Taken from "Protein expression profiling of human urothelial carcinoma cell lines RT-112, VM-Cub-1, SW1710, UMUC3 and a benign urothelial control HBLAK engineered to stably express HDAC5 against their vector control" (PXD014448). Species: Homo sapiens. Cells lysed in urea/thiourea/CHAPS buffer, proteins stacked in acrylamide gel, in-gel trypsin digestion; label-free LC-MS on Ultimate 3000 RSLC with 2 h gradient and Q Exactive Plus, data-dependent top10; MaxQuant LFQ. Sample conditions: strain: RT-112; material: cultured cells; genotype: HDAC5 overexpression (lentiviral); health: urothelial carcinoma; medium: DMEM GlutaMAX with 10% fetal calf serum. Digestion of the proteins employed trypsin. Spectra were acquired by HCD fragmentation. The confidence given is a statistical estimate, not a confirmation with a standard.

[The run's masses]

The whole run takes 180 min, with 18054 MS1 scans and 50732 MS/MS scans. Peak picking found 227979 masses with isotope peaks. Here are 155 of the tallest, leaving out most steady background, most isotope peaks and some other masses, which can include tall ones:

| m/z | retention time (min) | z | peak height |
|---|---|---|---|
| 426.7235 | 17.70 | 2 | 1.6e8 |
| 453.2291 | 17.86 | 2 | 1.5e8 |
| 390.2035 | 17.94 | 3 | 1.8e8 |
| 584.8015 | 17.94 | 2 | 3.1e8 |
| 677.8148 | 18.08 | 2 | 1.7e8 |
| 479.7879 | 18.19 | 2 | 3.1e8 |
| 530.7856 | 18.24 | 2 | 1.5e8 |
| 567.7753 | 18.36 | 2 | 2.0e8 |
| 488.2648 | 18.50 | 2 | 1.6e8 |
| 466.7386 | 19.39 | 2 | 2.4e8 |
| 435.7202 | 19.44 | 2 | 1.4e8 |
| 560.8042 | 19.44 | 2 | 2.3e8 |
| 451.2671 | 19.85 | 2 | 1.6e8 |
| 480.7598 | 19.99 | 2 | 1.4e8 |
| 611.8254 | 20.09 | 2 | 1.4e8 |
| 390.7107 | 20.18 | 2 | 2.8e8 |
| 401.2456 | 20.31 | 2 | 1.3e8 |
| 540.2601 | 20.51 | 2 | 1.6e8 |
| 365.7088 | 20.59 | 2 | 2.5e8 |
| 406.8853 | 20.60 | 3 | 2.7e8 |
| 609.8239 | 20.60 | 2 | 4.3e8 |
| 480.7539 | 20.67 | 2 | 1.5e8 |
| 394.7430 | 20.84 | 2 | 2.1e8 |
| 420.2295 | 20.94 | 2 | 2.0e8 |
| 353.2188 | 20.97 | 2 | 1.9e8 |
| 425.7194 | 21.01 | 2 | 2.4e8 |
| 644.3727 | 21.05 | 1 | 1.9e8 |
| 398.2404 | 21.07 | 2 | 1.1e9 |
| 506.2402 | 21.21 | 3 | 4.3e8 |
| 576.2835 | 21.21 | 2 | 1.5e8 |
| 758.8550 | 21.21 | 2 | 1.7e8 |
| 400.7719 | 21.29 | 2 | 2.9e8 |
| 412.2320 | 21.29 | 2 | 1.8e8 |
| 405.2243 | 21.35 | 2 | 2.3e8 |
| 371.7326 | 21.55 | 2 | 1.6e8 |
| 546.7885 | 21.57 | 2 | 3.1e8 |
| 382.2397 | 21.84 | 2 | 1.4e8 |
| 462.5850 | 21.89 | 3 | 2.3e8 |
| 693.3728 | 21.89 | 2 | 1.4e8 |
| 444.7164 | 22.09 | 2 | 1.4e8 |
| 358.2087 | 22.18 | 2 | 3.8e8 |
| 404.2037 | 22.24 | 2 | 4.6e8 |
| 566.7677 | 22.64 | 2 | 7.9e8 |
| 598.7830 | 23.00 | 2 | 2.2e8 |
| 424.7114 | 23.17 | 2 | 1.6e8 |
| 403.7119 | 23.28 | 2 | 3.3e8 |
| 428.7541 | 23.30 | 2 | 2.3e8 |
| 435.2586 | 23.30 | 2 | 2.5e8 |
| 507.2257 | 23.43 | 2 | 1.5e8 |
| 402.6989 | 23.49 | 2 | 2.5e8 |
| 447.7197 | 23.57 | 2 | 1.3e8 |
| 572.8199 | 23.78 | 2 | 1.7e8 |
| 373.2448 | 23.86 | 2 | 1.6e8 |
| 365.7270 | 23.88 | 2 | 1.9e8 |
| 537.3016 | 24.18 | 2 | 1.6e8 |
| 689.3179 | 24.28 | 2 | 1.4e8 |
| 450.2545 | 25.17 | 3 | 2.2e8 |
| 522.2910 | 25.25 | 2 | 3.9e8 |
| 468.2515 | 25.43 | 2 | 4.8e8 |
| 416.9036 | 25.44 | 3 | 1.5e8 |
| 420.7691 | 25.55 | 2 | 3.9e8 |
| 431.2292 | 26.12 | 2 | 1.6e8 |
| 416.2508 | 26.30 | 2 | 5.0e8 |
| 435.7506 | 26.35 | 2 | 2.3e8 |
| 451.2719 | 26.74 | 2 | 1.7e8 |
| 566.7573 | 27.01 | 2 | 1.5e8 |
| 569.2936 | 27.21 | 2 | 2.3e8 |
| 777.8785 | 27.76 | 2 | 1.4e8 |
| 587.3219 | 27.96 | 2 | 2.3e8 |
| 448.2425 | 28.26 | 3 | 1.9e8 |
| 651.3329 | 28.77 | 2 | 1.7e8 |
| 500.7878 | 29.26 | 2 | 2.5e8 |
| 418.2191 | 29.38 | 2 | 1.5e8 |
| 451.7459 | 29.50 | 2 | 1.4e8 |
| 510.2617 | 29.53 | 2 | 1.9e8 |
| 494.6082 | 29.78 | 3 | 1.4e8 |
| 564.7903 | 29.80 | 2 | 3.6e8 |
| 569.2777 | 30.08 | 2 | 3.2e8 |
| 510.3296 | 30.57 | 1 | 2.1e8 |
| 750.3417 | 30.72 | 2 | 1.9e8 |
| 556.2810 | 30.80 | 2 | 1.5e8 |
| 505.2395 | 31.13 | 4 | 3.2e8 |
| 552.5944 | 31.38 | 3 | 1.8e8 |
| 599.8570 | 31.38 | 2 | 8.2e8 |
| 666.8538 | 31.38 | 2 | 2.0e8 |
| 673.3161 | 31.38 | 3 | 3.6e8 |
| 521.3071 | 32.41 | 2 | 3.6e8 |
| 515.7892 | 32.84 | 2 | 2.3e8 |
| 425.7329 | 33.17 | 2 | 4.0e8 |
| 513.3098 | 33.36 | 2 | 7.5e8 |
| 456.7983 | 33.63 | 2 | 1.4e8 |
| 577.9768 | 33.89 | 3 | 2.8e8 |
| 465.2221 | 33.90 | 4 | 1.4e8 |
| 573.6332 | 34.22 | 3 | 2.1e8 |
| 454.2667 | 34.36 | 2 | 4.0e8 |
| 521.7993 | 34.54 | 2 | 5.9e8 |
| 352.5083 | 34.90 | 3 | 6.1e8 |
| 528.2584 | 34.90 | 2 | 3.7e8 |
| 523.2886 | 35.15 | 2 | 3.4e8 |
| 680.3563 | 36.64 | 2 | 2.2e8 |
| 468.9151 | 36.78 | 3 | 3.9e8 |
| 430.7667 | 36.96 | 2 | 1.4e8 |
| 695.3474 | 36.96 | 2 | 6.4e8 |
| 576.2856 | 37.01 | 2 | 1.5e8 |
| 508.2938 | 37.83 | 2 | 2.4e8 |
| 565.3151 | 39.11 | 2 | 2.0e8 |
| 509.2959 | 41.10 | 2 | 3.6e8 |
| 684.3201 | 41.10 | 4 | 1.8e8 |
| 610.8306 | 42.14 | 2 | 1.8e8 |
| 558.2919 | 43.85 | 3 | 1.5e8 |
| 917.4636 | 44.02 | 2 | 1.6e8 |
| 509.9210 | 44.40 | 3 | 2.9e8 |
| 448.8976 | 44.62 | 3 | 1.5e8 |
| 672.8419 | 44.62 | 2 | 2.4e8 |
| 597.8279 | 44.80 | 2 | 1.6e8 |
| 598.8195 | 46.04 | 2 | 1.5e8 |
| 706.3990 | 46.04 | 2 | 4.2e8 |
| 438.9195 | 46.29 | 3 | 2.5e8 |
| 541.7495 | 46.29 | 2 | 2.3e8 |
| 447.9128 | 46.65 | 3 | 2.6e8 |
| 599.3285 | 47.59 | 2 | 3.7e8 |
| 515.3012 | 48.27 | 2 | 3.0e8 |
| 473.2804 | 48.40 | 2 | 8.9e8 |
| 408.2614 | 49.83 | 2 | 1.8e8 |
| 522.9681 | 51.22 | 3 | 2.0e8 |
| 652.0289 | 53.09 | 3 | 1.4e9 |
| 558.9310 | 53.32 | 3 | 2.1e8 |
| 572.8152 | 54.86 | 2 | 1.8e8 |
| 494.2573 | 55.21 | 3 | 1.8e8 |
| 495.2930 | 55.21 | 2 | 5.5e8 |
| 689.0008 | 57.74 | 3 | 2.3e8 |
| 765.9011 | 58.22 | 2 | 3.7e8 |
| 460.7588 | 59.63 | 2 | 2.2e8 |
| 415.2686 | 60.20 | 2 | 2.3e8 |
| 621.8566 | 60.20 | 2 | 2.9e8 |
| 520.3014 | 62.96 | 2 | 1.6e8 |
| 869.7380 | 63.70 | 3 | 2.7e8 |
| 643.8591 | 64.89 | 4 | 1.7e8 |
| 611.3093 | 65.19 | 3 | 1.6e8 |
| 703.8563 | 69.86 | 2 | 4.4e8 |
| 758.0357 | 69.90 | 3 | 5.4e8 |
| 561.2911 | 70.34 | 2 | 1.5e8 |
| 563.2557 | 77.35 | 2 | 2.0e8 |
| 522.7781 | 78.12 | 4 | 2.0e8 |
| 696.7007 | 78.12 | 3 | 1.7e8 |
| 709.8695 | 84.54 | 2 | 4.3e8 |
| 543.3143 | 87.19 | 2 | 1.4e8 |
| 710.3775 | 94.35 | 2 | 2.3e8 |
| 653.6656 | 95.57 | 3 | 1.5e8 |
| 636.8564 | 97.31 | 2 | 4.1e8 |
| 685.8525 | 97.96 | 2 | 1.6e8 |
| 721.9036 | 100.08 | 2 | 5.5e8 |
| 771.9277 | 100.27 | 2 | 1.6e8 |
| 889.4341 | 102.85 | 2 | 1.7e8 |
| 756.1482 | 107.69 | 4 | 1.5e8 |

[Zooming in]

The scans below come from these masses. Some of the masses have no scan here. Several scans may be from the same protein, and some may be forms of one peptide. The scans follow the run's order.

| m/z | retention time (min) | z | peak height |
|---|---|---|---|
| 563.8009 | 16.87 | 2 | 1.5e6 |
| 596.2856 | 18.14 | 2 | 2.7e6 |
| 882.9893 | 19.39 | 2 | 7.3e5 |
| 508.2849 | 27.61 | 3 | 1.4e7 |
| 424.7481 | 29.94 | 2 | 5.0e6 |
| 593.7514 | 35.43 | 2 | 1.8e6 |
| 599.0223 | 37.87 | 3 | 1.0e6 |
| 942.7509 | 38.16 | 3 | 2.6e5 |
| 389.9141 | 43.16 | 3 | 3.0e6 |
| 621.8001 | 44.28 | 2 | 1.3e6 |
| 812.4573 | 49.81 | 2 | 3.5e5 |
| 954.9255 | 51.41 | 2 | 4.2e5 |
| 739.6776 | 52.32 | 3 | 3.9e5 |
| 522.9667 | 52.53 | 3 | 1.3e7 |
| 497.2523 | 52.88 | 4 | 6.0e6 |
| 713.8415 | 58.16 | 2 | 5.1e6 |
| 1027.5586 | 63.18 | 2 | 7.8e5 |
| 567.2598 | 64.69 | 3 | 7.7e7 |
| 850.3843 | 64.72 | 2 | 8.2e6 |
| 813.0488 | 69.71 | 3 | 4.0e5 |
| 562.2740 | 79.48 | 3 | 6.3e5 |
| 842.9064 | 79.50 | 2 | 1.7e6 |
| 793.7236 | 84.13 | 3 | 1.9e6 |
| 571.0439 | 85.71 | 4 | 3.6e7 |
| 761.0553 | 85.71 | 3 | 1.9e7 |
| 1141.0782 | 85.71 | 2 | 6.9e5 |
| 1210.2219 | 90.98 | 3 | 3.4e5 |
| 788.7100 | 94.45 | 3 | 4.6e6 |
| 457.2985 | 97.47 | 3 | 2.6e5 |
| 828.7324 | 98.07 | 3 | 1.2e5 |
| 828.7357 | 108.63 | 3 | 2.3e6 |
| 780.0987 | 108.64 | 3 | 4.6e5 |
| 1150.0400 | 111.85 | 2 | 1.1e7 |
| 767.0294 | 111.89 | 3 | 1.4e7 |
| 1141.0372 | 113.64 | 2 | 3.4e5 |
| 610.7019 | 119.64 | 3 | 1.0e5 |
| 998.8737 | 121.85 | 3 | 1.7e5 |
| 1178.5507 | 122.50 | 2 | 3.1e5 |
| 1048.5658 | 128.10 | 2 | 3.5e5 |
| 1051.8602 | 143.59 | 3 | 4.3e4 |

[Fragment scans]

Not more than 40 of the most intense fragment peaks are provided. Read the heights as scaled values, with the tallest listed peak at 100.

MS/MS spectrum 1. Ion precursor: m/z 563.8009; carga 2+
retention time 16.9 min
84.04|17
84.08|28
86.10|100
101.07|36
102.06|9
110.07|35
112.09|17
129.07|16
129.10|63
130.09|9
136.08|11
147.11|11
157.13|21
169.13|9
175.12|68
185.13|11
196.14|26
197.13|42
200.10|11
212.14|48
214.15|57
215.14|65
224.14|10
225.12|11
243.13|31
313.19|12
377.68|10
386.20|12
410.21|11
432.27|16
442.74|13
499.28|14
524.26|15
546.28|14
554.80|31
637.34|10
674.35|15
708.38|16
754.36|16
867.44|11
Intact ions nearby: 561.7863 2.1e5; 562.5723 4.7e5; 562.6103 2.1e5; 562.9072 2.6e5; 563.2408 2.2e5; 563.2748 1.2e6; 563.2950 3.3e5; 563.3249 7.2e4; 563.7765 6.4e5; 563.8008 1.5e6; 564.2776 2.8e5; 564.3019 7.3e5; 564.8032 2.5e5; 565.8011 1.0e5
Best match: EIISHDTRR [very high]
Fragment ions: 86.10 (imm. L/I), 175.12 (y1), 215.14 (a2), 110.07 (imm. H), 554.80 (prec-H2O++), 243.13 (b2), 112.09 (imm. R-NH3), 84.04 (imm. E-H2O), 432.27 (y3), 754.36 (y6-NH3), 499.28 (y8++), 442.74 (y7++), 386.20 (y6++), 867.44 (y7-NH3), 225.12 (b2-H2O), 377.68 (y6-NH3++), 102.06 (a1)

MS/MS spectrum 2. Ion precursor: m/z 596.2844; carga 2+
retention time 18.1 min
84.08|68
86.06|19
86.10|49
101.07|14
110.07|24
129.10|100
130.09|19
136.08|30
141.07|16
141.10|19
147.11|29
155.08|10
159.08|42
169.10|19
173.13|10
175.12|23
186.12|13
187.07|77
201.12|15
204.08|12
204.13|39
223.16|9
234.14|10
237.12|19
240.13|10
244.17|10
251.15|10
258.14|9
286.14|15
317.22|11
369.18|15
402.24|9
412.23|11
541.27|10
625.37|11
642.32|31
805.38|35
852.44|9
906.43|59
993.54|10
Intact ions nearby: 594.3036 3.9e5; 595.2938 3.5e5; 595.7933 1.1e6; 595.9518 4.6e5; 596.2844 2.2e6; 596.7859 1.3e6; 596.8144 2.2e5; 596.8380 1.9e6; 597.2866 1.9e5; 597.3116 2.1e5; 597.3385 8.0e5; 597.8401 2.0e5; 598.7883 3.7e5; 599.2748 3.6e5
Best match: DAVTYTEH(+57.02)AK [moderate]
Fragment ions: 129.10 (y1-H2O), 187.07 (b2), 84.08 (imm. K-NH3), 906.43 (y7), 159.08 (a2), 805.38 (y6), 642.32 (y5), 136.08 (imm. Y), 147.11 (y1), 110.07 (imm. H), 130.09 (y1-NH3), 201.12 (y2-NH3), 286.14 (b3), 369.18 (b4-H2O), 412.23 (y3), 541.27 (y4), 258.14 (a3)

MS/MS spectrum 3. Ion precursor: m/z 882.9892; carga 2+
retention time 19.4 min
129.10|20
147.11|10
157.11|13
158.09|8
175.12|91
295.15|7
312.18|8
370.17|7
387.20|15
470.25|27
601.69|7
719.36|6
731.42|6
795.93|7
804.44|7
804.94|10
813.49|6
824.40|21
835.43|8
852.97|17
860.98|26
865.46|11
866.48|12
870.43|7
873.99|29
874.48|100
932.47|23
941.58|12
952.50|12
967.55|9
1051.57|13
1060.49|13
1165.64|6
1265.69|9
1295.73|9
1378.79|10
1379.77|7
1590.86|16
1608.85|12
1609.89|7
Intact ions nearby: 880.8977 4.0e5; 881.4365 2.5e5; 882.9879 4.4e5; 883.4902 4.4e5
Best match: RTEITIVKPQESAHR [very high]
Fragment ions: 874.48 (prec-NH3++), 175.12 (y1), 873.99 (prec-H2O++), 470.25 (y4), 824.40 (y7), 1590.86 (b14), 387.20 (b3), 157.11 (y1-H2O), 1051.57 (y9), 941.58 (b8), 952.50 (y8), 1608.85 (y14), 1378.79 (y12), 804.94 (y14++), 1295.73 (b11), 1265.69 (y11), 158.09 (y1-NH3), 312.18 (y2), 370.17 (b3-NH3), 795.93 (b14++), 295.15 (y2-NH3), 813.49 (b7)

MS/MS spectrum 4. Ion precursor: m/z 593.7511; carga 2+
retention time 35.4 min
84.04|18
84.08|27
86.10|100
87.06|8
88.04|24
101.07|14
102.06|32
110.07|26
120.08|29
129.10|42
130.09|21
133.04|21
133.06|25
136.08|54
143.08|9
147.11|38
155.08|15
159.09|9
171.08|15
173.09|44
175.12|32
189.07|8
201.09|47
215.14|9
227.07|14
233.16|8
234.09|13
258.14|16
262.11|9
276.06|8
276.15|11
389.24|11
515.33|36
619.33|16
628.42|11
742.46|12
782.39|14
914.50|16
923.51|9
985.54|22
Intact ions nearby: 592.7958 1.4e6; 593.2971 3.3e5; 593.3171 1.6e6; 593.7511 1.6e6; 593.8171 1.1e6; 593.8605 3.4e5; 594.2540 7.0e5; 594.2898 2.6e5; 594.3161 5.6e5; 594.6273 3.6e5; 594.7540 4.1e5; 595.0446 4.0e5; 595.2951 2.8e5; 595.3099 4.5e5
Best match: (+42.01)-SDC(+57.02)YTELEK [very high]
Fragment ions: 86.10 (imm. L/I), 136.08 (imm. Y), 129.10 (y1-H2O), 147.11 (y1), 102.06 (a1), 84.08 (imm. K-NH3), 88.04 (imm. D), 130.09 (y1-NH3), 133.04 (imm. C(cam)), 84.04 (imm. E-H2O), 258.14 (y2-H2O), 619.33 (y5), 782.39 (y6), 227.07 (b2-H2O), 276.15 (y2), 389.24 (y3)

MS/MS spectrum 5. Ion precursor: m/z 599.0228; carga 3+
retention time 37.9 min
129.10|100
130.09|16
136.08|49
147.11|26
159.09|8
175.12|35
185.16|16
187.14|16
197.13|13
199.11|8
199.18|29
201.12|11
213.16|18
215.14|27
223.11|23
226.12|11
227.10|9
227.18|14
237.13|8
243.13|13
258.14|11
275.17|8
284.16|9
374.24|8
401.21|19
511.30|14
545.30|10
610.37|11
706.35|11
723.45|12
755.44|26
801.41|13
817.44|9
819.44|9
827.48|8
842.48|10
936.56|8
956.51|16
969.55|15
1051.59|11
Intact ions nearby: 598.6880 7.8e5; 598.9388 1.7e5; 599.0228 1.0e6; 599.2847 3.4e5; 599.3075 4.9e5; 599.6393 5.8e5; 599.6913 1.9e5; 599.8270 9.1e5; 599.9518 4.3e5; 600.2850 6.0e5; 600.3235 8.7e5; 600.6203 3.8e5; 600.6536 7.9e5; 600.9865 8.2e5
Best match: VKSTITLDGGVLVHVQK with an M+1 precursor [very high]
Fragment ions: 129.10 (y1-H2O), 147.11 (y1), 130.09 (y1-NH3), 511.30 (y4), 723.45 (y6), 610.37 (y5), 258.14 (y2-NH3), 1051.59 (y10), 936.56 (y9), 275.17 (y2), 374.24 (y3)

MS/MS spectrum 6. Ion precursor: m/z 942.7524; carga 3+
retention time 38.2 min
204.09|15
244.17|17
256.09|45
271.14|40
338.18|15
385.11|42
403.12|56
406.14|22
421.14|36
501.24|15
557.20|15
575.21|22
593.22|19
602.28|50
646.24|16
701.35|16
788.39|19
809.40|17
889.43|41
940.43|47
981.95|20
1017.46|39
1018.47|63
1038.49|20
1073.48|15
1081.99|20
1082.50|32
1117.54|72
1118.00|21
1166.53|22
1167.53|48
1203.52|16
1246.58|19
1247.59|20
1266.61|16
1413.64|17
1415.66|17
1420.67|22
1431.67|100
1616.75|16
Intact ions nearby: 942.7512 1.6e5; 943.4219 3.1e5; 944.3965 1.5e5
Best match: (+42.01)-SGSM(+15.99)ATAEASGSDGKGQEVETSVTYYR [very high]
Fragment ions: 1431.67 (y12), 1117.54 (y9), 1018.47 (y8), 403.12 (b4-H2O), 602.28 (y4), 256.09 (b3-H2O), 889.43 (y7), 1017.46 (y19++), 421.14 (b4), 575.21 (b6-H2O), 981.95 (y18++), 1247.59 (y10 M+1), 1081.99 (y20++), 1246.58 (y10), 788.39 (y6), 593.22 (b6), 1413.64 (y12-H2O), 701.35 (y5), 1616.75 (y14), 646.24 (b7-H2O), 338.18 (y2), 1073.48 (y20-NH3++), 501.24 (y3)

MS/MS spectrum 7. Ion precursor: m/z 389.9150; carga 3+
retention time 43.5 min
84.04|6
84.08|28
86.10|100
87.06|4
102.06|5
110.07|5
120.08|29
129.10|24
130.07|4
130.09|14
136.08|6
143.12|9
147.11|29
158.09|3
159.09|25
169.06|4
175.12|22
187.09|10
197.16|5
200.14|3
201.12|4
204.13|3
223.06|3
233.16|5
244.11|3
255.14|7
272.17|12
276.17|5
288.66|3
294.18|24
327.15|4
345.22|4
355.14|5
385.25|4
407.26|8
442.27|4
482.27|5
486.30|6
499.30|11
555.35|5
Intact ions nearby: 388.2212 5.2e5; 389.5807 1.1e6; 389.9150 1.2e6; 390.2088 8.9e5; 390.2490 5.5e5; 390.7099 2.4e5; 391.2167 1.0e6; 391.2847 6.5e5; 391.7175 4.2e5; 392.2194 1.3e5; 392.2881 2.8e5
Best match: KNGRILTLPR [high] / KIEALLNLPR with an M+1 precursor [very low]
More than one peptide fits the precursor and some of the fragments.
Fragment ions, assuming the first: 86.10 (imm. L/I), 84.08 (imm. K-NH3), 175.12 (y1), 272.17 (y2), 255.14 (y2-NH3), 486.30 (y4), 276.17 (b5-H2O++), 87.06 (imm. N), 385.25 (y3), 158.09 (y1-NH3)

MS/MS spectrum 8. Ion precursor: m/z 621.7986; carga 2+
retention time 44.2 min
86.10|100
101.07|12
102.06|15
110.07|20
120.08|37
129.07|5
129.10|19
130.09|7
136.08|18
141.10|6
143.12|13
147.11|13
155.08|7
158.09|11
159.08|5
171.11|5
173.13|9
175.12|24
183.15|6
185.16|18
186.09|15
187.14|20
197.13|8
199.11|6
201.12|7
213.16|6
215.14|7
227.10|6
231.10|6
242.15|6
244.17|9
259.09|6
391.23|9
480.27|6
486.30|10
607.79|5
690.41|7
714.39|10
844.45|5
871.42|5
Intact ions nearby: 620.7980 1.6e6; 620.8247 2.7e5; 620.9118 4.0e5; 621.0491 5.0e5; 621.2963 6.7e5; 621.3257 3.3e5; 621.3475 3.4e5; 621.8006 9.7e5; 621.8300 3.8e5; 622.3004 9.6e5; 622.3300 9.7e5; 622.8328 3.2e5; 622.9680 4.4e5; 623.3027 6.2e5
Best match: EEITYDTPFK [high]
Fragment ions: 86.10 (imm. L/I), 120.08 (imm. F), 187.14 (int. IT-CO), 129.10 (y1-H2O), 136.08 (imm. Y), 102.06 (a1), 147.11 (y1), 391.23 (y3), 197.13 (int. IT-H2O), 130.09 (y1-NH3), 215.14 (int. IT), 231.10 (a2), 259.09 (b2), 199.11 (int. TP), 871.42 (y7), 171.11 (int. TP-CO)

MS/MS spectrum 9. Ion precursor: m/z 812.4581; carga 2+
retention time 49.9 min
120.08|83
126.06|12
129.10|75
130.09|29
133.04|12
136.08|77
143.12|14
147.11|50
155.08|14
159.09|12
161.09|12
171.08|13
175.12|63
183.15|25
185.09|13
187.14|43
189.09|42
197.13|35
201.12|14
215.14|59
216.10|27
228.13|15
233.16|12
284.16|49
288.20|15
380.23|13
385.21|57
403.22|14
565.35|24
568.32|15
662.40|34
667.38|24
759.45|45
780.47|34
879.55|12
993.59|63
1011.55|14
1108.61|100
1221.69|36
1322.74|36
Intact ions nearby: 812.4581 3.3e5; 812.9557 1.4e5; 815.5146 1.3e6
Best match: STITLDGGVLVH(+57.02)VQK [moderate]
Fragment ions: 1108.61 (y10), 129.10 (y1-H2O), 993.59 (y9), 215.14 (int. TI), 385.21 (b4-H2O), 147.11 (y1), 284.16 (b3-H2O), 187.14 (int. TI-CO), 189.09 (b2), 1322.74 (y12), 1221.69 (y11), 197.13 (int. TI-H2O), 780.47 (y6), 130.09 (y1-NH3), 667.38 (y5), 568.32 (y4), 228.13 (int. VQ), 403.22 (b4), 171.08 (b2-H2O), 879.55 (y7), 161.09 (a2)

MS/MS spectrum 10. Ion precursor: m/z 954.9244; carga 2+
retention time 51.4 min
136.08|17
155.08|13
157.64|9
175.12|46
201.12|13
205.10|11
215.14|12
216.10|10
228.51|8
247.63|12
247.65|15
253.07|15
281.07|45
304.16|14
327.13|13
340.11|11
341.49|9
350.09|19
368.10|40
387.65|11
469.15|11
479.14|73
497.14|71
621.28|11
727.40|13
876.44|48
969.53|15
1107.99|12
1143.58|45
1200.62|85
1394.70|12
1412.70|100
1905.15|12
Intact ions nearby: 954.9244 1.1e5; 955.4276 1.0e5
Best match: C(+39.99)HSEPDGPGIAALTSEER [moderate]
Fragment ions: 1412.70 (y14), 1200.62 (y12), 479.14 (b4-H2O), 497.14 (b4), 876.44 (y8), 175.12 (y1), 281.07 (b2), 368.10 (b3), 350.09 (b3-H2O), 253.07 (a2), 304.16 (y2), 155.08 (int. GP), 327.13 (int. DGPG), 215.14 (int. LT), 1394.70 (y14-H2O), 340.11 (a3), 469.15 (a4), 621.28 (y5)

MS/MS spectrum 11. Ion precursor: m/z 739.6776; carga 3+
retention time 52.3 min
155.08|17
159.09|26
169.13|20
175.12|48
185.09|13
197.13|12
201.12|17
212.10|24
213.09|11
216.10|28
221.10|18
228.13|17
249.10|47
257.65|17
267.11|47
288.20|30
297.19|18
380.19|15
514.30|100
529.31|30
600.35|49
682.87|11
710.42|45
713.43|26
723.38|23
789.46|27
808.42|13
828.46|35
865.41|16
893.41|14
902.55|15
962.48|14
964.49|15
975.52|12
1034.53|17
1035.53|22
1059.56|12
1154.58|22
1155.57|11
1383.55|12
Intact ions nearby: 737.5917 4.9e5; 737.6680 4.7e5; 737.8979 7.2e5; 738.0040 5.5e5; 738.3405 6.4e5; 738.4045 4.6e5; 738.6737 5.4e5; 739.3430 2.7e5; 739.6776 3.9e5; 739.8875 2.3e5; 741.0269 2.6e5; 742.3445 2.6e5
Best match: unknown

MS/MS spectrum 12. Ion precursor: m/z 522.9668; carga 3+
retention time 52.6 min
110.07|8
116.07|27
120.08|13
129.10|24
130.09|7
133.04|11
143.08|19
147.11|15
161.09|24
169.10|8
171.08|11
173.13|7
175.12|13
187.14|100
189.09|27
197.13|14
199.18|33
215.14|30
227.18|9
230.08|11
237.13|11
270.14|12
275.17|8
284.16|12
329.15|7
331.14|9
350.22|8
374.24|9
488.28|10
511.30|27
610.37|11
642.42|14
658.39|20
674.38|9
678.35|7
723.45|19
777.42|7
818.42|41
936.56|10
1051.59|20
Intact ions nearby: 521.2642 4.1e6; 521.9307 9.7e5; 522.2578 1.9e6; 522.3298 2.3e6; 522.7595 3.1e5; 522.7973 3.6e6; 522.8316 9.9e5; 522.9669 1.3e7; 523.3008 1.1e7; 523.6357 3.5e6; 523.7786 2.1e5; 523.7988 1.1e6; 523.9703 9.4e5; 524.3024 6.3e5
Best match: STITLDGGVLVHVQK [very high]
Fragment ions: 511.30 (y4), 189.09 (b2), 129.10 (y1-H2O), 161.09 (a2), 1051.59 (y10), 723.45 (y6), 147.11 (y1), 284.16 (b3-H2O), 171.08 (b2-H2O), 610.37 (y5), 230.08 (int. DGG), 936.56 (y9), 374.24 (y3), 275.17 (y2), 110.07 (imm. H), 350.22 (int. LVH), 130.09 (y1-NH3), 329.15 (int. DGGV)

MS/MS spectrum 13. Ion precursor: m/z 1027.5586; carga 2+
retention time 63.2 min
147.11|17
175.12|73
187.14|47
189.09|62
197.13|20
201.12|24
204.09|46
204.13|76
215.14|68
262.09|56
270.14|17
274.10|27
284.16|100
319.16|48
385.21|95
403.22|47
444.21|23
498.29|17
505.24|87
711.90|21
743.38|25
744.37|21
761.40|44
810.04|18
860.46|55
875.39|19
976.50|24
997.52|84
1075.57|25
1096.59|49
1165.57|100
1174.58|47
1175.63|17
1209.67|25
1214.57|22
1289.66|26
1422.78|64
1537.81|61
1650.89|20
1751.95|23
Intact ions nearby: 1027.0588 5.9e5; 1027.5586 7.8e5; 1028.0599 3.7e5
Best match: STITLDGGVLVHVQKWDGK with an M+1 precursor [very high]
Fragment ions: 284.16 (b3-H2O), 385.21 (b4-H2O), 505.24 (y4), 997.52 (y8), 204.13 (y2), 215.14 (int. TI), 1422.78 (y13), 189.09 (b2), 1537.81 (y14), 860.46 (y7), 1096.59 (y9), 319.16 (y3), 403.22 (b4), 187.14 (int. TI-CO), 761.40 (y6), 1209.67 (y10), 743.38 (y6-H2O), 1751.95 (y16), 744.37 (y6-NH3), 711.90 (y13++), 1650.89 (y15), 197.13 (int. TI-H2O), 1175.63 (b12-H2O), 147.11 (y1), 498.29 (b5-H2O)

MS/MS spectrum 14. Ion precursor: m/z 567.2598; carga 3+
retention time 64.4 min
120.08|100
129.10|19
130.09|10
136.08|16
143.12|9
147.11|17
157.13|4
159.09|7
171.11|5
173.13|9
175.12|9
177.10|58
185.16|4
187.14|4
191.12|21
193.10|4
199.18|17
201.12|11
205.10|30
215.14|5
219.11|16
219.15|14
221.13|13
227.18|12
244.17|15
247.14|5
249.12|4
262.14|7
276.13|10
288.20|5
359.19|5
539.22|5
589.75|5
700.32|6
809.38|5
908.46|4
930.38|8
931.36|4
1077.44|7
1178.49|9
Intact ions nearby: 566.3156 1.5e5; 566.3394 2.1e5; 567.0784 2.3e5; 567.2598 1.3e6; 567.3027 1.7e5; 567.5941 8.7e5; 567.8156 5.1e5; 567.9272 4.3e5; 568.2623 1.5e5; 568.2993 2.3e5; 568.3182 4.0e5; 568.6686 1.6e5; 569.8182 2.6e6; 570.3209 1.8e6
Best match: GFAFVTFDDHDSVDK [very high]
Fragment ions: 120.08 (imm. F), 177.10 (a2), 205.10 (b2), 191.12 (int. FA-CO), 129.10 (y1-H2O), 147.11 (y1), 219.11 (int. FA), 219.15 (int. FV-CO), 221.13 (int. TF-CO), 201.12 (int. VT), 130.09 (y1-NH3), 276.13 (b3), 1178.49 (y10), 173.13 (int. VT-CO), 930.38 (y8), 262.14 (y2), 1077.44 (y9), 700.32 (y6), 539.22 (y9++), 589.75 (y10++), 247.14 (int. FV), 249.12 (int. TF)

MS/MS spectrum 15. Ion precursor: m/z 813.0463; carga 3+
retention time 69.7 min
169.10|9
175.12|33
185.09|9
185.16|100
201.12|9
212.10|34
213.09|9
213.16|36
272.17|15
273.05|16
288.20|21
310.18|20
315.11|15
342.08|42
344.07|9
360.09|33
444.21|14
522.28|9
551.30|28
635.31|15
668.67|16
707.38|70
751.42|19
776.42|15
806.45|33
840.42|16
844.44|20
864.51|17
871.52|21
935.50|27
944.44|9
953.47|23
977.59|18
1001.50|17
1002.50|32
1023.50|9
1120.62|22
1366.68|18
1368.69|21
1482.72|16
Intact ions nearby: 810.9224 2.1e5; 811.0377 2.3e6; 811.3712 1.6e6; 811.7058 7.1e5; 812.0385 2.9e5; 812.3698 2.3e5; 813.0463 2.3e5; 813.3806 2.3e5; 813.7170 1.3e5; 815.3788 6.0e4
Best match: LVSSENFDDYM(+15.99)K(+57.02)EVGVGFATR [very low]
Fragment ions: 185.16 (a2), 707.38 (y7), 213.16 (b2), 175.12 (y1), 806.45 (y8), 551.30 (y5), 935.50 (y9), 1120.62 (y10)

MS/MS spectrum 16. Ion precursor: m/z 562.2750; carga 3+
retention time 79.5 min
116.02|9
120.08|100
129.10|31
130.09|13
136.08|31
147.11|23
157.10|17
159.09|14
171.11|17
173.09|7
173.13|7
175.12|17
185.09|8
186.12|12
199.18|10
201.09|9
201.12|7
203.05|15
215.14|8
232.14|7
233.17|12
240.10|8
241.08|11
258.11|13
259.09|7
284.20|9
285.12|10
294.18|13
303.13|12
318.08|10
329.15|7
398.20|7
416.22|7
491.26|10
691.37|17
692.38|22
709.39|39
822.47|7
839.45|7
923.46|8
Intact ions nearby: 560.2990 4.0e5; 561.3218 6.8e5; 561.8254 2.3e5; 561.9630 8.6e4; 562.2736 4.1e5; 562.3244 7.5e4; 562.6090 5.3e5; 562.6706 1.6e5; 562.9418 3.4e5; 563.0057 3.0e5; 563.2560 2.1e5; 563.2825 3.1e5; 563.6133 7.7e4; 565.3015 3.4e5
Best match: AEQEEEFISNTLFK [high]
Fragment ions: 120.08 (imm. F), 709.39 (y6), 129.10 (y1-H2O), 147.11 (y1), 691.37 (y6-H2O), 130.09 (y1-NH3), 294.18 (y2), 303.13 (int. SNT), 285.12 (int. SNT-H2O), 201.09 (b2), 416.22 (int. ISNT), 822.47 (y7), 329.15 (b3), 173.09 (a2)

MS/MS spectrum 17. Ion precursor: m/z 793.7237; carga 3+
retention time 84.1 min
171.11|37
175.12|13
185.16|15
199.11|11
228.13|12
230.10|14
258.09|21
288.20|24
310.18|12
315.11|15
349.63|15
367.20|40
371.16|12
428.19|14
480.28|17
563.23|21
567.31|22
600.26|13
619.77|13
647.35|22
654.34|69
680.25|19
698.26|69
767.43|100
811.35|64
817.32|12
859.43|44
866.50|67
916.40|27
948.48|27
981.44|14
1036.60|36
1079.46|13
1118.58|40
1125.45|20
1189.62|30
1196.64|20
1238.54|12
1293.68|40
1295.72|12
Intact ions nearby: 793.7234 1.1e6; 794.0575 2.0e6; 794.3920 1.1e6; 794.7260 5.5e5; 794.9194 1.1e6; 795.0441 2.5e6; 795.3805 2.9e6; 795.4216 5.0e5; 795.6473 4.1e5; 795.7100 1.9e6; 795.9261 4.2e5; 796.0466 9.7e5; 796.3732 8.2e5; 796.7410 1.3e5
Best match: (+57.02)-AVPTGDMEDLPC(+57.02)GLVLSSIGYK [low]
Fragment ions: 767.43 (y7), 654.34 (y6), 866.50 (y8), 1293.68 (y12), 367.20 (y3), 171.11 (int. GL), 1036.60 (y10), 567.31 (y5), 647.35 (y12++), 258.09 (int. PC(+57.02)), 1196.64 (y11), 480.28 (y4), 315.11 (int. PC(+57.02)G), 428.19 (int. LPC(+57.02)G), 230.10 (int. PC(+57.02)-CO), 228.13 (b2), 310.18 (y2), 371.16 (int. PTGD), 199.11 (int. PT)

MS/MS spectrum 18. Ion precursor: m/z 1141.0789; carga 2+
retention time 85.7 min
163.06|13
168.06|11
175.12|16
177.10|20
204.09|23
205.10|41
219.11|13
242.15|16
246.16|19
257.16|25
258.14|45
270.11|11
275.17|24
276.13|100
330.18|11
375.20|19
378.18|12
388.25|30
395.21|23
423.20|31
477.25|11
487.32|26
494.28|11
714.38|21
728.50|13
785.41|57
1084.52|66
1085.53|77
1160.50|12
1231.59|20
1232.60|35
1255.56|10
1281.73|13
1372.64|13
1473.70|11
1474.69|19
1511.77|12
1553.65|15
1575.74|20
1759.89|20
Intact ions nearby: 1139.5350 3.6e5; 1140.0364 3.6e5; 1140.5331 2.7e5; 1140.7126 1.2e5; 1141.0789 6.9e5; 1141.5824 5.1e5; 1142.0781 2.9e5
Compared with scan 14, this peptide measures about 581.39 Da heavier. Shared peaks include that scan's b2 and b3. Shifted by that mass: that scan's y1 to 728.50 (y6 here), y6 to 1281.73 (y11 here), y8 to 1511.77 (y13 here), y10 to 1759.89 (y15 here).
Best match: GFAFVTFDDHDSVDKIVIQK [very high]
Fragment ions: 276.13 (b3), 258.14 (y2-NH3), 205.10 (b2), 423.20 (b4), 388.25 (y3), 487.32 (y4), 257.16 (y2-H2O), 275.17 (y2), 395.21 (a4), 177.10 (a2), 1759.89 (y15), 1553.65 (b14), 1281.73 (y11), 728.50 (y6), 1511.77 (y13)
Further peaks fit a co-eluting peptide: LPDGSSFTNQFPSDAPLEEAR [z=2] - 175.12 (y1), 246.16 (y2), 375.20 (y3), 714.38 (y6), 785.41 (y7), 1084.52 (y10), 1231.59 (y11), 1473.70 (y13)

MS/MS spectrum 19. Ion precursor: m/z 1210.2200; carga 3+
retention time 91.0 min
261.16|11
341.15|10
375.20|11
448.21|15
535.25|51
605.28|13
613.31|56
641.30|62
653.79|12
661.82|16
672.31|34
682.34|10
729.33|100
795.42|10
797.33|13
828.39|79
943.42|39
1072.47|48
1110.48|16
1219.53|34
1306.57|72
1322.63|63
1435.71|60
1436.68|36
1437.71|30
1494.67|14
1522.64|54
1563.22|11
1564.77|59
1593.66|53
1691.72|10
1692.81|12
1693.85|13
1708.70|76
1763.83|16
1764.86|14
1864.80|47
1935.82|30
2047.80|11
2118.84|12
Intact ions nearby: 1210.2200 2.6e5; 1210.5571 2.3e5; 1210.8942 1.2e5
Best match: FLNEHPGGEEVLLEQAGVDASESFEDVGHSSDAR with an M+1 precursor [moderate] / FLNEHPGGEEVLLEQ(+0.98)AGVDASESFEDVGHSSDAR [very low]
Either deamidation, or the instrument picked a heavier isotope.
Fragment ions, assuming the first: 729.33 (y7), 828.39 (y8), 1708.70 (y16), 1306.57 (y12), 1322.63 (b12), 641.30 (b5), 1435.71 (b13), 1564.77 (b14), 613.31 (a5), 1522.64 (y14), 1593.66 (y15), 535.25 (y5), 1072.47 (y10), 1864.80 (y18), 943.42 (y9), 1219.53 (y11), 672.31 (y6), 1935.82 (y19), 1110.48 (b10), 661.82 (b12++), 1763.83 (b16), 448.21 (y4), 605.28 (b11++), 797.33 (y15++), 653.79 (y12++), 1692.81 (b15), 375.20 (b3), 261.16 (b2), 341.15 (int. PGGE)

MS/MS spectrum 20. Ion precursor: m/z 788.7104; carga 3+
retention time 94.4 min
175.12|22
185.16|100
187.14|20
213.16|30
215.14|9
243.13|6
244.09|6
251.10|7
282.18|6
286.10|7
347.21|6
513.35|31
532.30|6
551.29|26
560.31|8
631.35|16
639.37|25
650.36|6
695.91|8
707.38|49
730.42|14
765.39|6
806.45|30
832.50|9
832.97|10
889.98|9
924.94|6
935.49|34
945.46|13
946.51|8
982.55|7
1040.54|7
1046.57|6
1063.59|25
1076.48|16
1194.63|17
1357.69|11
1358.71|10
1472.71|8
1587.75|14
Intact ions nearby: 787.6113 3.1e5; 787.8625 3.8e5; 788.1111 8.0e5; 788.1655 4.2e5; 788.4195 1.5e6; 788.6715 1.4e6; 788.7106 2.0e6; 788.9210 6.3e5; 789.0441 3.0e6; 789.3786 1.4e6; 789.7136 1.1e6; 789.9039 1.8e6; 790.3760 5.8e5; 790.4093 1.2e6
Best match: LVSSENFDDYMKEVGVGFATR [very high]
Fragment ions: 185.16 (a2), 707.38 (y7), 935.49 (y9), 806.45 (y8), 213.16 (b2), 551.29 (y5), 1063.59 (y10), 175.12 (y1), 1194.63 (y11), 1076.48 (y19++), 1587.75 (y14), 1357.69 (y12), 1472.71 (y13), 650.36 (y6), 244.09 (int. EN), 282.18 (b3-H2O), 924.94 (y16++), 1046.57 (y10-NH3), 347.21 (y3), 532.30 (y10++)

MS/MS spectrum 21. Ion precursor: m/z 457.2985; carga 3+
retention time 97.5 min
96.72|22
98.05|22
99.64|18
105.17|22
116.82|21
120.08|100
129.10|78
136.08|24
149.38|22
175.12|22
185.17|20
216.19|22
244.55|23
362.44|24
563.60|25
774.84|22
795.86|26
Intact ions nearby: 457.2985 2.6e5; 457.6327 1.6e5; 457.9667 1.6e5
Best match: KGIRWLIELIK with an M+1 precursor [low]
Fragment ions: 129.10 (y1-H2O)

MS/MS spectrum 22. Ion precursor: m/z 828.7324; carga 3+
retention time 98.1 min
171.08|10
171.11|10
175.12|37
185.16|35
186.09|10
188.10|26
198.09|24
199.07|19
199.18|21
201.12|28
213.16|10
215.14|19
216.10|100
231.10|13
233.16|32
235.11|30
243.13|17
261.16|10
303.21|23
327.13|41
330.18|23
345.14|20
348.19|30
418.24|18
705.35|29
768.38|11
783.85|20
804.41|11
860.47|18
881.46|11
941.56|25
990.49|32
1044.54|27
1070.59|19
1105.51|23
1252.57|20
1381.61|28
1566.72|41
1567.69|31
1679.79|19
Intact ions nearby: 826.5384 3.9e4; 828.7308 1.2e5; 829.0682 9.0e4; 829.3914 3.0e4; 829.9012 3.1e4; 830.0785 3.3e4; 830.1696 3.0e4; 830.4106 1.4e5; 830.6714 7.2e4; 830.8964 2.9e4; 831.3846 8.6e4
Best match: NTEISFILGQEFDE(+57.02)VTADDRK [high]
Fragment ions: 216.10 (b2), 1566.72 (y13), 327.13 (b3-H2O), 990.49 (y8), 233.16 (int. FI-CO), 348.19 (int. ISF), 235.11 (int. SF), 705.35 (y6), 1381.61 (y11), 201.12 (int. IS), 188.10 (a2), 198.09 (b2-H2O), 330.18 (int. ISF-H2O), 1105.51 (y9), 303.21 (y2), 345.14 (b3), 1252.57 (y10), 783.85 (y13++), 199.07 (b2-NH3), 1679.79 (y14), 215.14 (int. EI-CO), 418.24 (y3), 243.13 (int. EI), 231.10 (int. TE), 804.41 (y7), 186.09 (int. GQ), 171.11 (int. LG), 261.16 (int. FI)

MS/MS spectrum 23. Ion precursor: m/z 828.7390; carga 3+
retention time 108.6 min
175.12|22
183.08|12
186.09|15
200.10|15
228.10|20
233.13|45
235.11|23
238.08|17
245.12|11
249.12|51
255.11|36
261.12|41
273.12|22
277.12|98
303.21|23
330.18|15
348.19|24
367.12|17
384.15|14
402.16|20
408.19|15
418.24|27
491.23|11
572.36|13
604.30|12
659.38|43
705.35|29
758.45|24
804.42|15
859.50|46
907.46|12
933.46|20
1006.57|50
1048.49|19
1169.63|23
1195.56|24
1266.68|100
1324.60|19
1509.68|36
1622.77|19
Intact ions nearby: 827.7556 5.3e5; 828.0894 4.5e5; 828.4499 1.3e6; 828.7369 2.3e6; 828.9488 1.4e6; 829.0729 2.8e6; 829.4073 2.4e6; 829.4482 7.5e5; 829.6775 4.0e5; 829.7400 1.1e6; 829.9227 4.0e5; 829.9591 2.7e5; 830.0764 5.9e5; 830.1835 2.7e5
The same precursor as scan 22, but 11 min later. A modification may sit on another residue here, which would move the fragments between the two sites. Shared peaks include that scan's y2, y3, y6 and y7.
Best match: (+57.02)-NTEISFILGQEFDEVTADDRK [moderate]
Fragment ions: 255.11 (b2-H2O), 1509.68 (y13), 705.35 (y6), 418.24 (y3), 348.19 (int. ISF), 1195.56 (y10), 303.21 (y2), 273.12 (b2), 933.46 (y8), 402.16 (b3), 1324.60 (y11), 1622.77 (y14), 1048.49 (y9), 804.42 (y7), 330.18 (int. ISF-H2O), 384.15 (b3-H2O), 604.30 (y5), 245.12 (a2)

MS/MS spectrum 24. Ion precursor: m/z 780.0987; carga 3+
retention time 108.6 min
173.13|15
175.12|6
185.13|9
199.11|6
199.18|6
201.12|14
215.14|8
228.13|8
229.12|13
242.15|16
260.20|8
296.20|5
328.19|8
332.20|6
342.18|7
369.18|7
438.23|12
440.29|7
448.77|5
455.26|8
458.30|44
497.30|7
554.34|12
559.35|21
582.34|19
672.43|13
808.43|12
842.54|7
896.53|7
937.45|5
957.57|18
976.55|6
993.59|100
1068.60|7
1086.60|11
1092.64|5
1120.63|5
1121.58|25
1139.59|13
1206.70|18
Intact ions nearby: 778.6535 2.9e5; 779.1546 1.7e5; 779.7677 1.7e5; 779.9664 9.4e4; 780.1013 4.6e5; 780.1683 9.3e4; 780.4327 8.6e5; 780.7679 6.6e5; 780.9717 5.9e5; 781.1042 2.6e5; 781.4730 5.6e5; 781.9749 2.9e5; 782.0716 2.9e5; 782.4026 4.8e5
Best match: no reliable match

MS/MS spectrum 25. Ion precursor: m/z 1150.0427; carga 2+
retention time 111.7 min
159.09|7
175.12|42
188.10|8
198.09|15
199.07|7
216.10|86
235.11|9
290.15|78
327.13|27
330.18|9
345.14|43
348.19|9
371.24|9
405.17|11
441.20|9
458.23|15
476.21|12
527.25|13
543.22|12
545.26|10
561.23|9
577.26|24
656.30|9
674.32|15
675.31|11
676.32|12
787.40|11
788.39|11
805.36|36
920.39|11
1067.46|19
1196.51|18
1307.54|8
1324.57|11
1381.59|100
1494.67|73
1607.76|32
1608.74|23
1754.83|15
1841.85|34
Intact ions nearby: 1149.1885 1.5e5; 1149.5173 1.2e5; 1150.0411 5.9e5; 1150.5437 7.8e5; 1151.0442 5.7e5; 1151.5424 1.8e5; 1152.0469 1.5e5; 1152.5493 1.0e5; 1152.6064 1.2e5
Relative to scan 22, this peptide measures about 185.10 Da lighter. Recurring here: scan 22's b2 and b3. Moved by the same mass: scan 22's y9 to 920.39 (y8 here), y10 to 1067.46 (y9 here), y11 to 1196.51 (y10 here), y13 to 1381.59 (y12 here), y14 to 1494.67 (y13 here).
Best match: NTEISFILGQEFDEVTADDR [very high]
Fragment ions: 1381.59 (y12), 216.10 (b2), 290.15 (y2), 1494.67 (y13), 345.14 (b3), 175.12 (y1), 805.36 (y7), 1841.85 (y16), 1607.76 (y14), 327.13 (b3-H2O), 577.26 (y5), 1067.46 (y9), 1196.51 (y10), 198.09 (b2-H2O), 458.23 (b4), 674.32 (b6-H2O), 1754.83 (y15), 527.25 (b5-H2O), 476.21 (y4), 676.32 (y6), 788.39 (b7-NH3), 920.39 (y8), 1324.57 (y11), 675.31 (b6-NH3), 405.17 (y3), 787.40 (b7-H2O), 545.26 (b5), 330.18 (int. ISF-H2O), 235.11 (int. SF), 348.19 (int. ISF), 441.20 (b4-NH3), 1307.54 (y11-NH3), 188.10 (a2), 199.07 (b2-NH3)

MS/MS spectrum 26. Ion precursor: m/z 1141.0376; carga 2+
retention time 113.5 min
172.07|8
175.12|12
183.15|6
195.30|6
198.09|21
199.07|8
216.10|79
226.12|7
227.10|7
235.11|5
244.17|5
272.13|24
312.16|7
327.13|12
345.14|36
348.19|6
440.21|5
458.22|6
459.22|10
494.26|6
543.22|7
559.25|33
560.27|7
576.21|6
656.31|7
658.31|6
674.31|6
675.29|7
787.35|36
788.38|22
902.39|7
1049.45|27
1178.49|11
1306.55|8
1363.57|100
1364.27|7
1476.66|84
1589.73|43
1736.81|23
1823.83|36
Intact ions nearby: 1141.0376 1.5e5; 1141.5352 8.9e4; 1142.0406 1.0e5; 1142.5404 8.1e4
Relative to scan 25, the neutral mass is about 18.01 Da lighter. Shared peaks include scan 25's b2, b3, b4 and y1. Moved by the same mass: that scan's y2 to 272.13, y5 to 559.25, y6 to 658.31, y7 to 787.35, y8 to 902.39.
Best match: NTEISFILGQEFDEVTADD(-18.01)R [high]
Fragment ions: 1363.57 (y12), 1476.66 (y13), 216.10 (b2), 1589.73 (y14), 787.35 (y7), 345.14 (b3), 1823.83 (b16), 559.25 (y5), 1049.45 (y9), 272.13 (y2), 1736.81 (y15), 788.38 (b7-NH3), 198.09 (b2-H2O), 175.12 (y1), 327.13 (b3-H2O), 1178.49 (y10), 1306.55 (y11), 199.07 (b2-NH3), 902.39 (y8), 675.29 (b6-NH3), 658.31 (y6), 674.31 (b6-H2O), 348.19 (int. ISF), 458.22 (b4), 235.11 (int. SF), 440.21 (b4-H2O)

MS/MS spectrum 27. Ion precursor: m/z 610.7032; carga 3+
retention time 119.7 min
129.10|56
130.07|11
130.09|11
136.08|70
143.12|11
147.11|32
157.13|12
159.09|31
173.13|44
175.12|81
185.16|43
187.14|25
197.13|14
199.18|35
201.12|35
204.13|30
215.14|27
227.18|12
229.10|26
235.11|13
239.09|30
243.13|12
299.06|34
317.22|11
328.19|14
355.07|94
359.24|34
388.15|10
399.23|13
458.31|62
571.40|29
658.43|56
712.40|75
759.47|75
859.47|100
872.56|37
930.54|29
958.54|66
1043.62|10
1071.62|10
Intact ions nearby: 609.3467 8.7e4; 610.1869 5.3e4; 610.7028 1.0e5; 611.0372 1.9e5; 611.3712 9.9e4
Best match: VLDRLDFVLTSLVALR [very high]
Fragment ions: 859.47 (b7), 175.12 (y1), 759.47 (y7), 712.40 (b6), 958.54 (b8), 458.31 (y4), 658.43 (y6), 173.13 (int. SL-CO), 185.16 (a2), 872.56 (y8), 201.12 (int. SL), 359.24 (y3), 930.54 (a8), 571.40 (y5), 215.14 (int. LT), 187.14 (int. LT-CO), 328.19 (b3), 197.13 (int. LT-H2O), 1071.62 (b9), 1043.62 (a9)

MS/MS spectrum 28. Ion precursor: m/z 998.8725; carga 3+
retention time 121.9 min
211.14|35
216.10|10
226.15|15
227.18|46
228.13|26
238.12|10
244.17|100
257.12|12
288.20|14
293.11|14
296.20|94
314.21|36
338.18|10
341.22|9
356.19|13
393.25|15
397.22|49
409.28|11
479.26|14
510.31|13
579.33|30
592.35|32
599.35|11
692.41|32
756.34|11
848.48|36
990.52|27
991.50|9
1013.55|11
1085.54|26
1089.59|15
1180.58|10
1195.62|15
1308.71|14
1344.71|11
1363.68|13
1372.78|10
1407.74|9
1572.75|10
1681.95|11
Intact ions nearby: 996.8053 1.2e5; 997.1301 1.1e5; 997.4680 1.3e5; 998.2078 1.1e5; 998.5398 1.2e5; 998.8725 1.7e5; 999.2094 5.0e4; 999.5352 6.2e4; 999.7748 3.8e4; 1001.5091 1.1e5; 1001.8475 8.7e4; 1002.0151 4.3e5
Best match: ILSIPIWPPNLGISQNC(+57.02)VYEVQQVPK with an M+2 precursor [high]
Fragment ions: 244.17 (y2), 296.20 (b3-H2O), 397.22 (int. PIW), 227.18 (b2), 314.21 (b3), 211.14 (int. IP), 592.35 (int. PPNLGI), 990.52 (y8), 228.13 (int. NL), 1085.54 (y19++), 1089.59 (y9), 226.15 (y2-H2O), 479.26 (int. PPNLG), 293.11 (int. YE), 510.31 (int. IPIW), 1363.68 (y11), 356.19 (int. VQQ), 257.12 (int. QQ), 409.28 (b4-H2O), 599.35 (y5), 216.10 (int. SQ)

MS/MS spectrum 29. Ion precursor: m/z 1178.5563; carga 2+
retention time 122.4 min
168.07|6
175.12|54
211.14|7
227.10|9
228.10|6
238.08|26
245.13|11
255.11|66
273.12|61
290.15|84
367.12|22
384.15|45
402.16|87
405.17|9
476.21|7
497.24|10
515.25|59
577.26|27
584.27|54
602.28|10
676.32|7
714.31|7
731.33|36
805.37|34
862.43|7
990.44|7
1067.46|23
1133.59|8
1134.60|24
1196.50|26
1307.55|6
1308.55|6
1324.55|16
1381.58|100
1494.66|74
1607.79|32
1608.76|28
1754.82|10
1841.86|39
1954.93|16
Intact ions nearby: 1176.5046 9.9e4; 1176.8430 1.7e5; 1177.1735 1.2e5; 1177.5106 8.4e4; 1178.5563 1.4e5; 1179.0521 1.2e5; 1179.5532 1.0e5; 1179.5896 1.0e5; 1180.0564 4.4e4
Against scan 25, this peptide measures about 57.03 Da heavier. Shared peaks include that scan's y7, y9, y10, y11, y12, y13, y15 and y16. Moved by the same mass: scan 25's b2 to 273.12, b3 to 402.16, b4 to 515.25, b5 to 602.28.
Best match: (+57.02)-NTEISFILGQEFDEVTADDR [moderate]
Fragment ions: 1381.58 (y12), 402.16 (b3), 290.15 (y2), 1494.66 (y13), 255.11 (b2-H2O), 273.12 (b2), 515.25 (b4), 175.12 (y1), 584.27 (b5-H2O), 384.15 (b3-H2O), 1841.86 (y16), 731.33 (b6-H2O), 805.37 (y7), 577.26 (y5), 1196.50 (y10), 1067.46 (y9), 1324.55 (y11), 1954.93 (y17), 245.13 (a2), 497.24 (b4-H2O), 602.28 (b5), 1754.82 (y15), 405.17 (y3), 476.21 (y4), 676.32 (y6), 862.43 (b7), 1308.55 (y11-NH3 M+1), 1307.55 (y11-NH3)

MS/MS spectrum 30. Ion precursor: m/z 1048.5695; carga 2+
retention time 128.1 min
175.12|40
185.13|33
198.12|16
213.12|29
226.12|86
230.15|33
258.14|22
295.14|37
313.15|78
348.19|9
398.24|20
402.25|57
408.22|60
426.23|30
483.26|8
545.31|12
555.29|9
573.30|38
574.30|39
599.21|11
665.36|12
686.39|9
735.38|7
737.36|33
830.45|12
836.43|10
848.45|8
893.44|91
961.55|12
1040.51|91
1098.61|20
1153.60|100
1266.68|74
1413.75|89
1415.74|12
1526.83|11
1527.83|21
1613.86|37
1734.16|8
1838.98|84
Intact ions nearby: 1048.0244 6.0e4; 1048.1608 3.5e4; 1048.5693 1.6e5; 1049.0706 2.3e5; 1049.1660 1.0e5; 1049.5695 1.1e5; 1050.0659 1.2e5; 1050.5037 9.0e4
Best match: (+57.02)-VTPQSLFILFGVYGDVQR [moderate]
Fragment ions: 1153.60 (y10), 1040.51 (y9), 893.44 (y8), 1413.75 (y12), 226.12 (int. PQ), 1838.98 (y16), 313.15 (int. PQS), 1266.68 (y11), 402.25 (y3), 175.12 (y1), 574.30 (y5), 573.30 (int. PQSLF), 295.14 (int. PQS-H2O), 1613.86 (y14), 230.15 (a2), 737.36 (y6), 426.23 (int. PQSL), 258.14 (b2), 198.12 (int. PQ-CO), 830.45 (b7), 665.36 (b6-H2O), 1526.83 (y13), 836.43 (y7), 686.39 (int. PQSLFI), 348.19 (int. SLF), 483.26 (b4)

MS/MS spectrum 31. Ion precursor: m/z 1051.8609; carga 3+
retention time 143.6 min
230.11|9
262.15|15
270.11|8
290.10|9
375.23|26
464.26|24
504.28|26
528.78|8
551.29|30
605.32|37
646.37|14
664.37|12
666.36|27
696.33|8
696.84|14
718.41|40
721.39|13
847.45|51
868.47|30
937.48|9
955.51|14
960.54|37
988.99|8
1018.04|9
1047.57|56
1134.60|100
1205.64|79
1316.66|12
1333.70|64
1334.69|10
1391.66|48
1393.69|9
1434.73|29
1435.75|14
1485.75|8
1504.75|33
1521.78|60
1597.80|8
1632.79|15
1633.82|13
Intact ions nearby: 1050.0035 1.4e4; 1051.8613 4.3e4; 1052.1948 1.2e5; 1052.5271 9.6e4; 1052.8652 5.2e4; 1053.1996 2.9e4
Best match: VNIHSIGFSFSSDLQSTQASSLELTEISR [very high]
Fragment ions: 1134.60 (y10), 1205.64 (y11), 1333.70 (y12), 1521.78 (y14), 1047.57 (y9), 847.45 (y7), 1391.66 (b13), 718.41 (y6), 605.32 (y5), 960.54 (y8), 1504.75 (b14), 868.47 (b8), 551.29 (b5), 1434.73 (y13), 504.28 (y4), 375.23 (y3), 464.26 (b4), 262.15 (y2), 1632.79 (b15), 646.37 (b6-H2O), 955.51 (b9), 696.84 (b13++ M+1), 721.39 (b7), 1316.66 (y12-NH3), 664.37 (b6), 230.11 (int. TQ), 290.10 (int. SSD), 937.48 (b9-H2O), 696.33 (b13++)

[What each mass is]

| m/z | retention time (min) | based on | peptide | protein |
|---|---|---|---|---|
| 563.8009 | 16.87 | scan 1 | EIISHDTRR | CYB5R3 |
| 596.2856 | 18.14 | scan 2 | DAVTYTEH(+57.02)AK (uncertain) | H4C1, if the peptide is right |
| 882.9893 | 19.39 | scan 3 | RTEITIVKPQESAHR | SEPTIN9 |
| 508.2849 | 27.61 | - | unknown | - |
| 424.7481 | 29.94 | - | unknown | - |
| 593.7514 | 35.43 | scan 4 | (+42.01)-SDC(+57.02)YTELEK | S100A16 |
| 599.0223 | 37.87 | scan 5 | VKSTITLDGGVLVHVQK with an M+1 precursor | FABP4 |
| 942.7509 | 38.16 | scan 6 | (+42.01)-SGSM(+15.99)ATAEASGSDGKGQEVETSVTYYR | CYB5B |
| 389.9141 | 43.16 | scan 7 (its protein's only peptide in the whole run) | KNGRILTLPR | INSR (rests on one peptide) |
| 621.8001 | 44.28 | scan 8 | EEITYDTPFK | LGALS8 |
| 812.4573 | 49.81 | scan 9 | STITLDGGVLVH(+57.02)VQK (uncertain) | FABP4, if the peptide is right |
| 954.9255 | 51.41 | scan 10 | C(+39.99)HSEPDGPGIAALTSEER (uncertain) | CROT, if the peptide is right |
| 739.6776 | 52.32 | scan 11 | unknown | - |
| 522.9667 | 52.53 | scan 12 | STITLDGGVLVHVQK | FABP4 |
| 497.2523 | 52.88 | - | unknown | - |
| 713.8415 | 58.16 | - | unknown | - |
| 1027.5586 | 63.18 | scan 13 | STITLDGGVLVHVQKWDGK with an M+1 precursor | FABP4 |
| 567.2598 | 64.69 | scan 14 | GFAFVTFDDHDSVDK | HNRNPA1 (or a close relative) |
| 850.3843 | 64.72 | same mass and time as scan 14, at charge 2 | GFAFVTFDDHDSVDK | HNRNPA1 (or a close relative) |
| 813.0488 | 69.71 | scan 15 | LVSSENFDDYM(+15.99)K(+57.02)EVGVGFATR (only a guess) | FABP4, if the peptide is right |
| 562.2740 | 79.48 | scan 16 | AEQEEEFISNTLFK | CCDC6 |
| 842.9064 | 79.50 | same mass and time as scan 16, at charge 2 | AEQEEEFISNTLFK | CCDC6 |
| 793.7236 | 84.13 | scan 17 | (+57.02)-AVPTGDMEDLPC(+57.02)GLVLSSIGYK (uncertain) | FDXR, if the peptide is right |
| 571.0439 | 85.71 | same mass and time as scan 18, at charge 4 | GFAFVTFDDHDSVDKIVIQK | HNRNPA1 (or a close relative) |
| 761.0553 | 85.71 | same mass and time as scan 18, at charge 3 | GFAFVTFDDHDSVDKIVIQK | HNRNPA1 (or a close relative) |
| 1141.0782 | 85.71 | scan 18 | GFAFVTFDDHDSVDKIVIQK | HNRNPA1 (or a close relative) |
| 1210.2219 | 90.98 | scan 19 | FLNEHPGGEEVLLEQAGVDASESFEDVGHSSDAR with an M+1 precursor (uncertain) | CYB5B |
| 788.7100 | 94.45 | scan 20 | LVSSENFDDYMKEVGVGFATR | FABP4 |
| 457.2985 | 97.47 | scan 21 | KGIRWLIELIK with an M+1 precursor (uncertain) | TBK1, if the peptide is right |
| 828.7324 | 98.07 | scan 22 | NTEISFILGQEFDE(+57.02)VTADDRK | FABP4 |
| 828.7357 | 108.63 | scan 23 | (+57.02)-NTEISFILGQEFDEVTADDRK (uncertain) | FABP4, if the peptide is right |
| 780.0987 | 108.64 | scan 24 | unknown | - |
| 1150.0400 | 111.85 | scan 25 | NTEISFILGQEFDEVTADDR | FABP4 |
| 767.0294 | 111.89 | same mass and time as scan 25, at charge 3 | NTEISFILGQEFDEVTADDR | FABP4 |
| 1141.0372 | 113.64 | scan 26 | NTEISFILGQEFDEVTADD(-18.01)R | FABP4 |
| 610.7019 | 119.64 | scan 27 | VLDRLDFVLTSLVALR | RMDN3 |
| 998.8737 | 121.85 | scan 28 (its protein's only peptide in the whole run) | ILSIPIWPPNLGISQNC(+57.02)VYEVQQVPK with an M+2 precursor | ANGEL2 (rests on one peptide) |
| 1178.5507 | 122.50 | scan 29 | (+57.02)-NTEISFILGQEFDEVTADDR (uncertain) | FABP4, if the peptide is right |
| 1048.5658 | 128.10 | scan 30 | (+57.02)-VTPQSLFILFGVYGDVQR (uncertain) | PTBP1, if the peptide is right |
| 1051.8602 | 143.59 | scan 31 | VNIHSIGFSFSSDLQSTQASSLELTEISR | LGALS8 |

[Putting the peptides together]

- Scans 5, 12, 13, 20, 22, 25 and 26: 6 peptides of Fatty acid-binding protein, adipocyte (FABP4, P15090). These scans cover residues 11-31 and 60-101 of its 132 residues. Scans 9, 15, 23 and 29 may belong here too.
- Scans 6 and 19: 2 peptides of Cytochrome b5 type B (CYB5B, O43169). These scans cover residues 2-28 and 55-88 of its 150 residues.
- Scans 8 and 31: 2 peptides of Galectin-8 (LGALS8, O00214). These scans cover residues 89-98 and 144-172 of its 317 residues.
- Scans 14 and 18: 2 peptides of Heterogeneous nuclear ribonucleoprotein A1 (HNRNPA1, P09651). These scans cover residues 147-166 of its 372 residues. Each could also come from a close relative.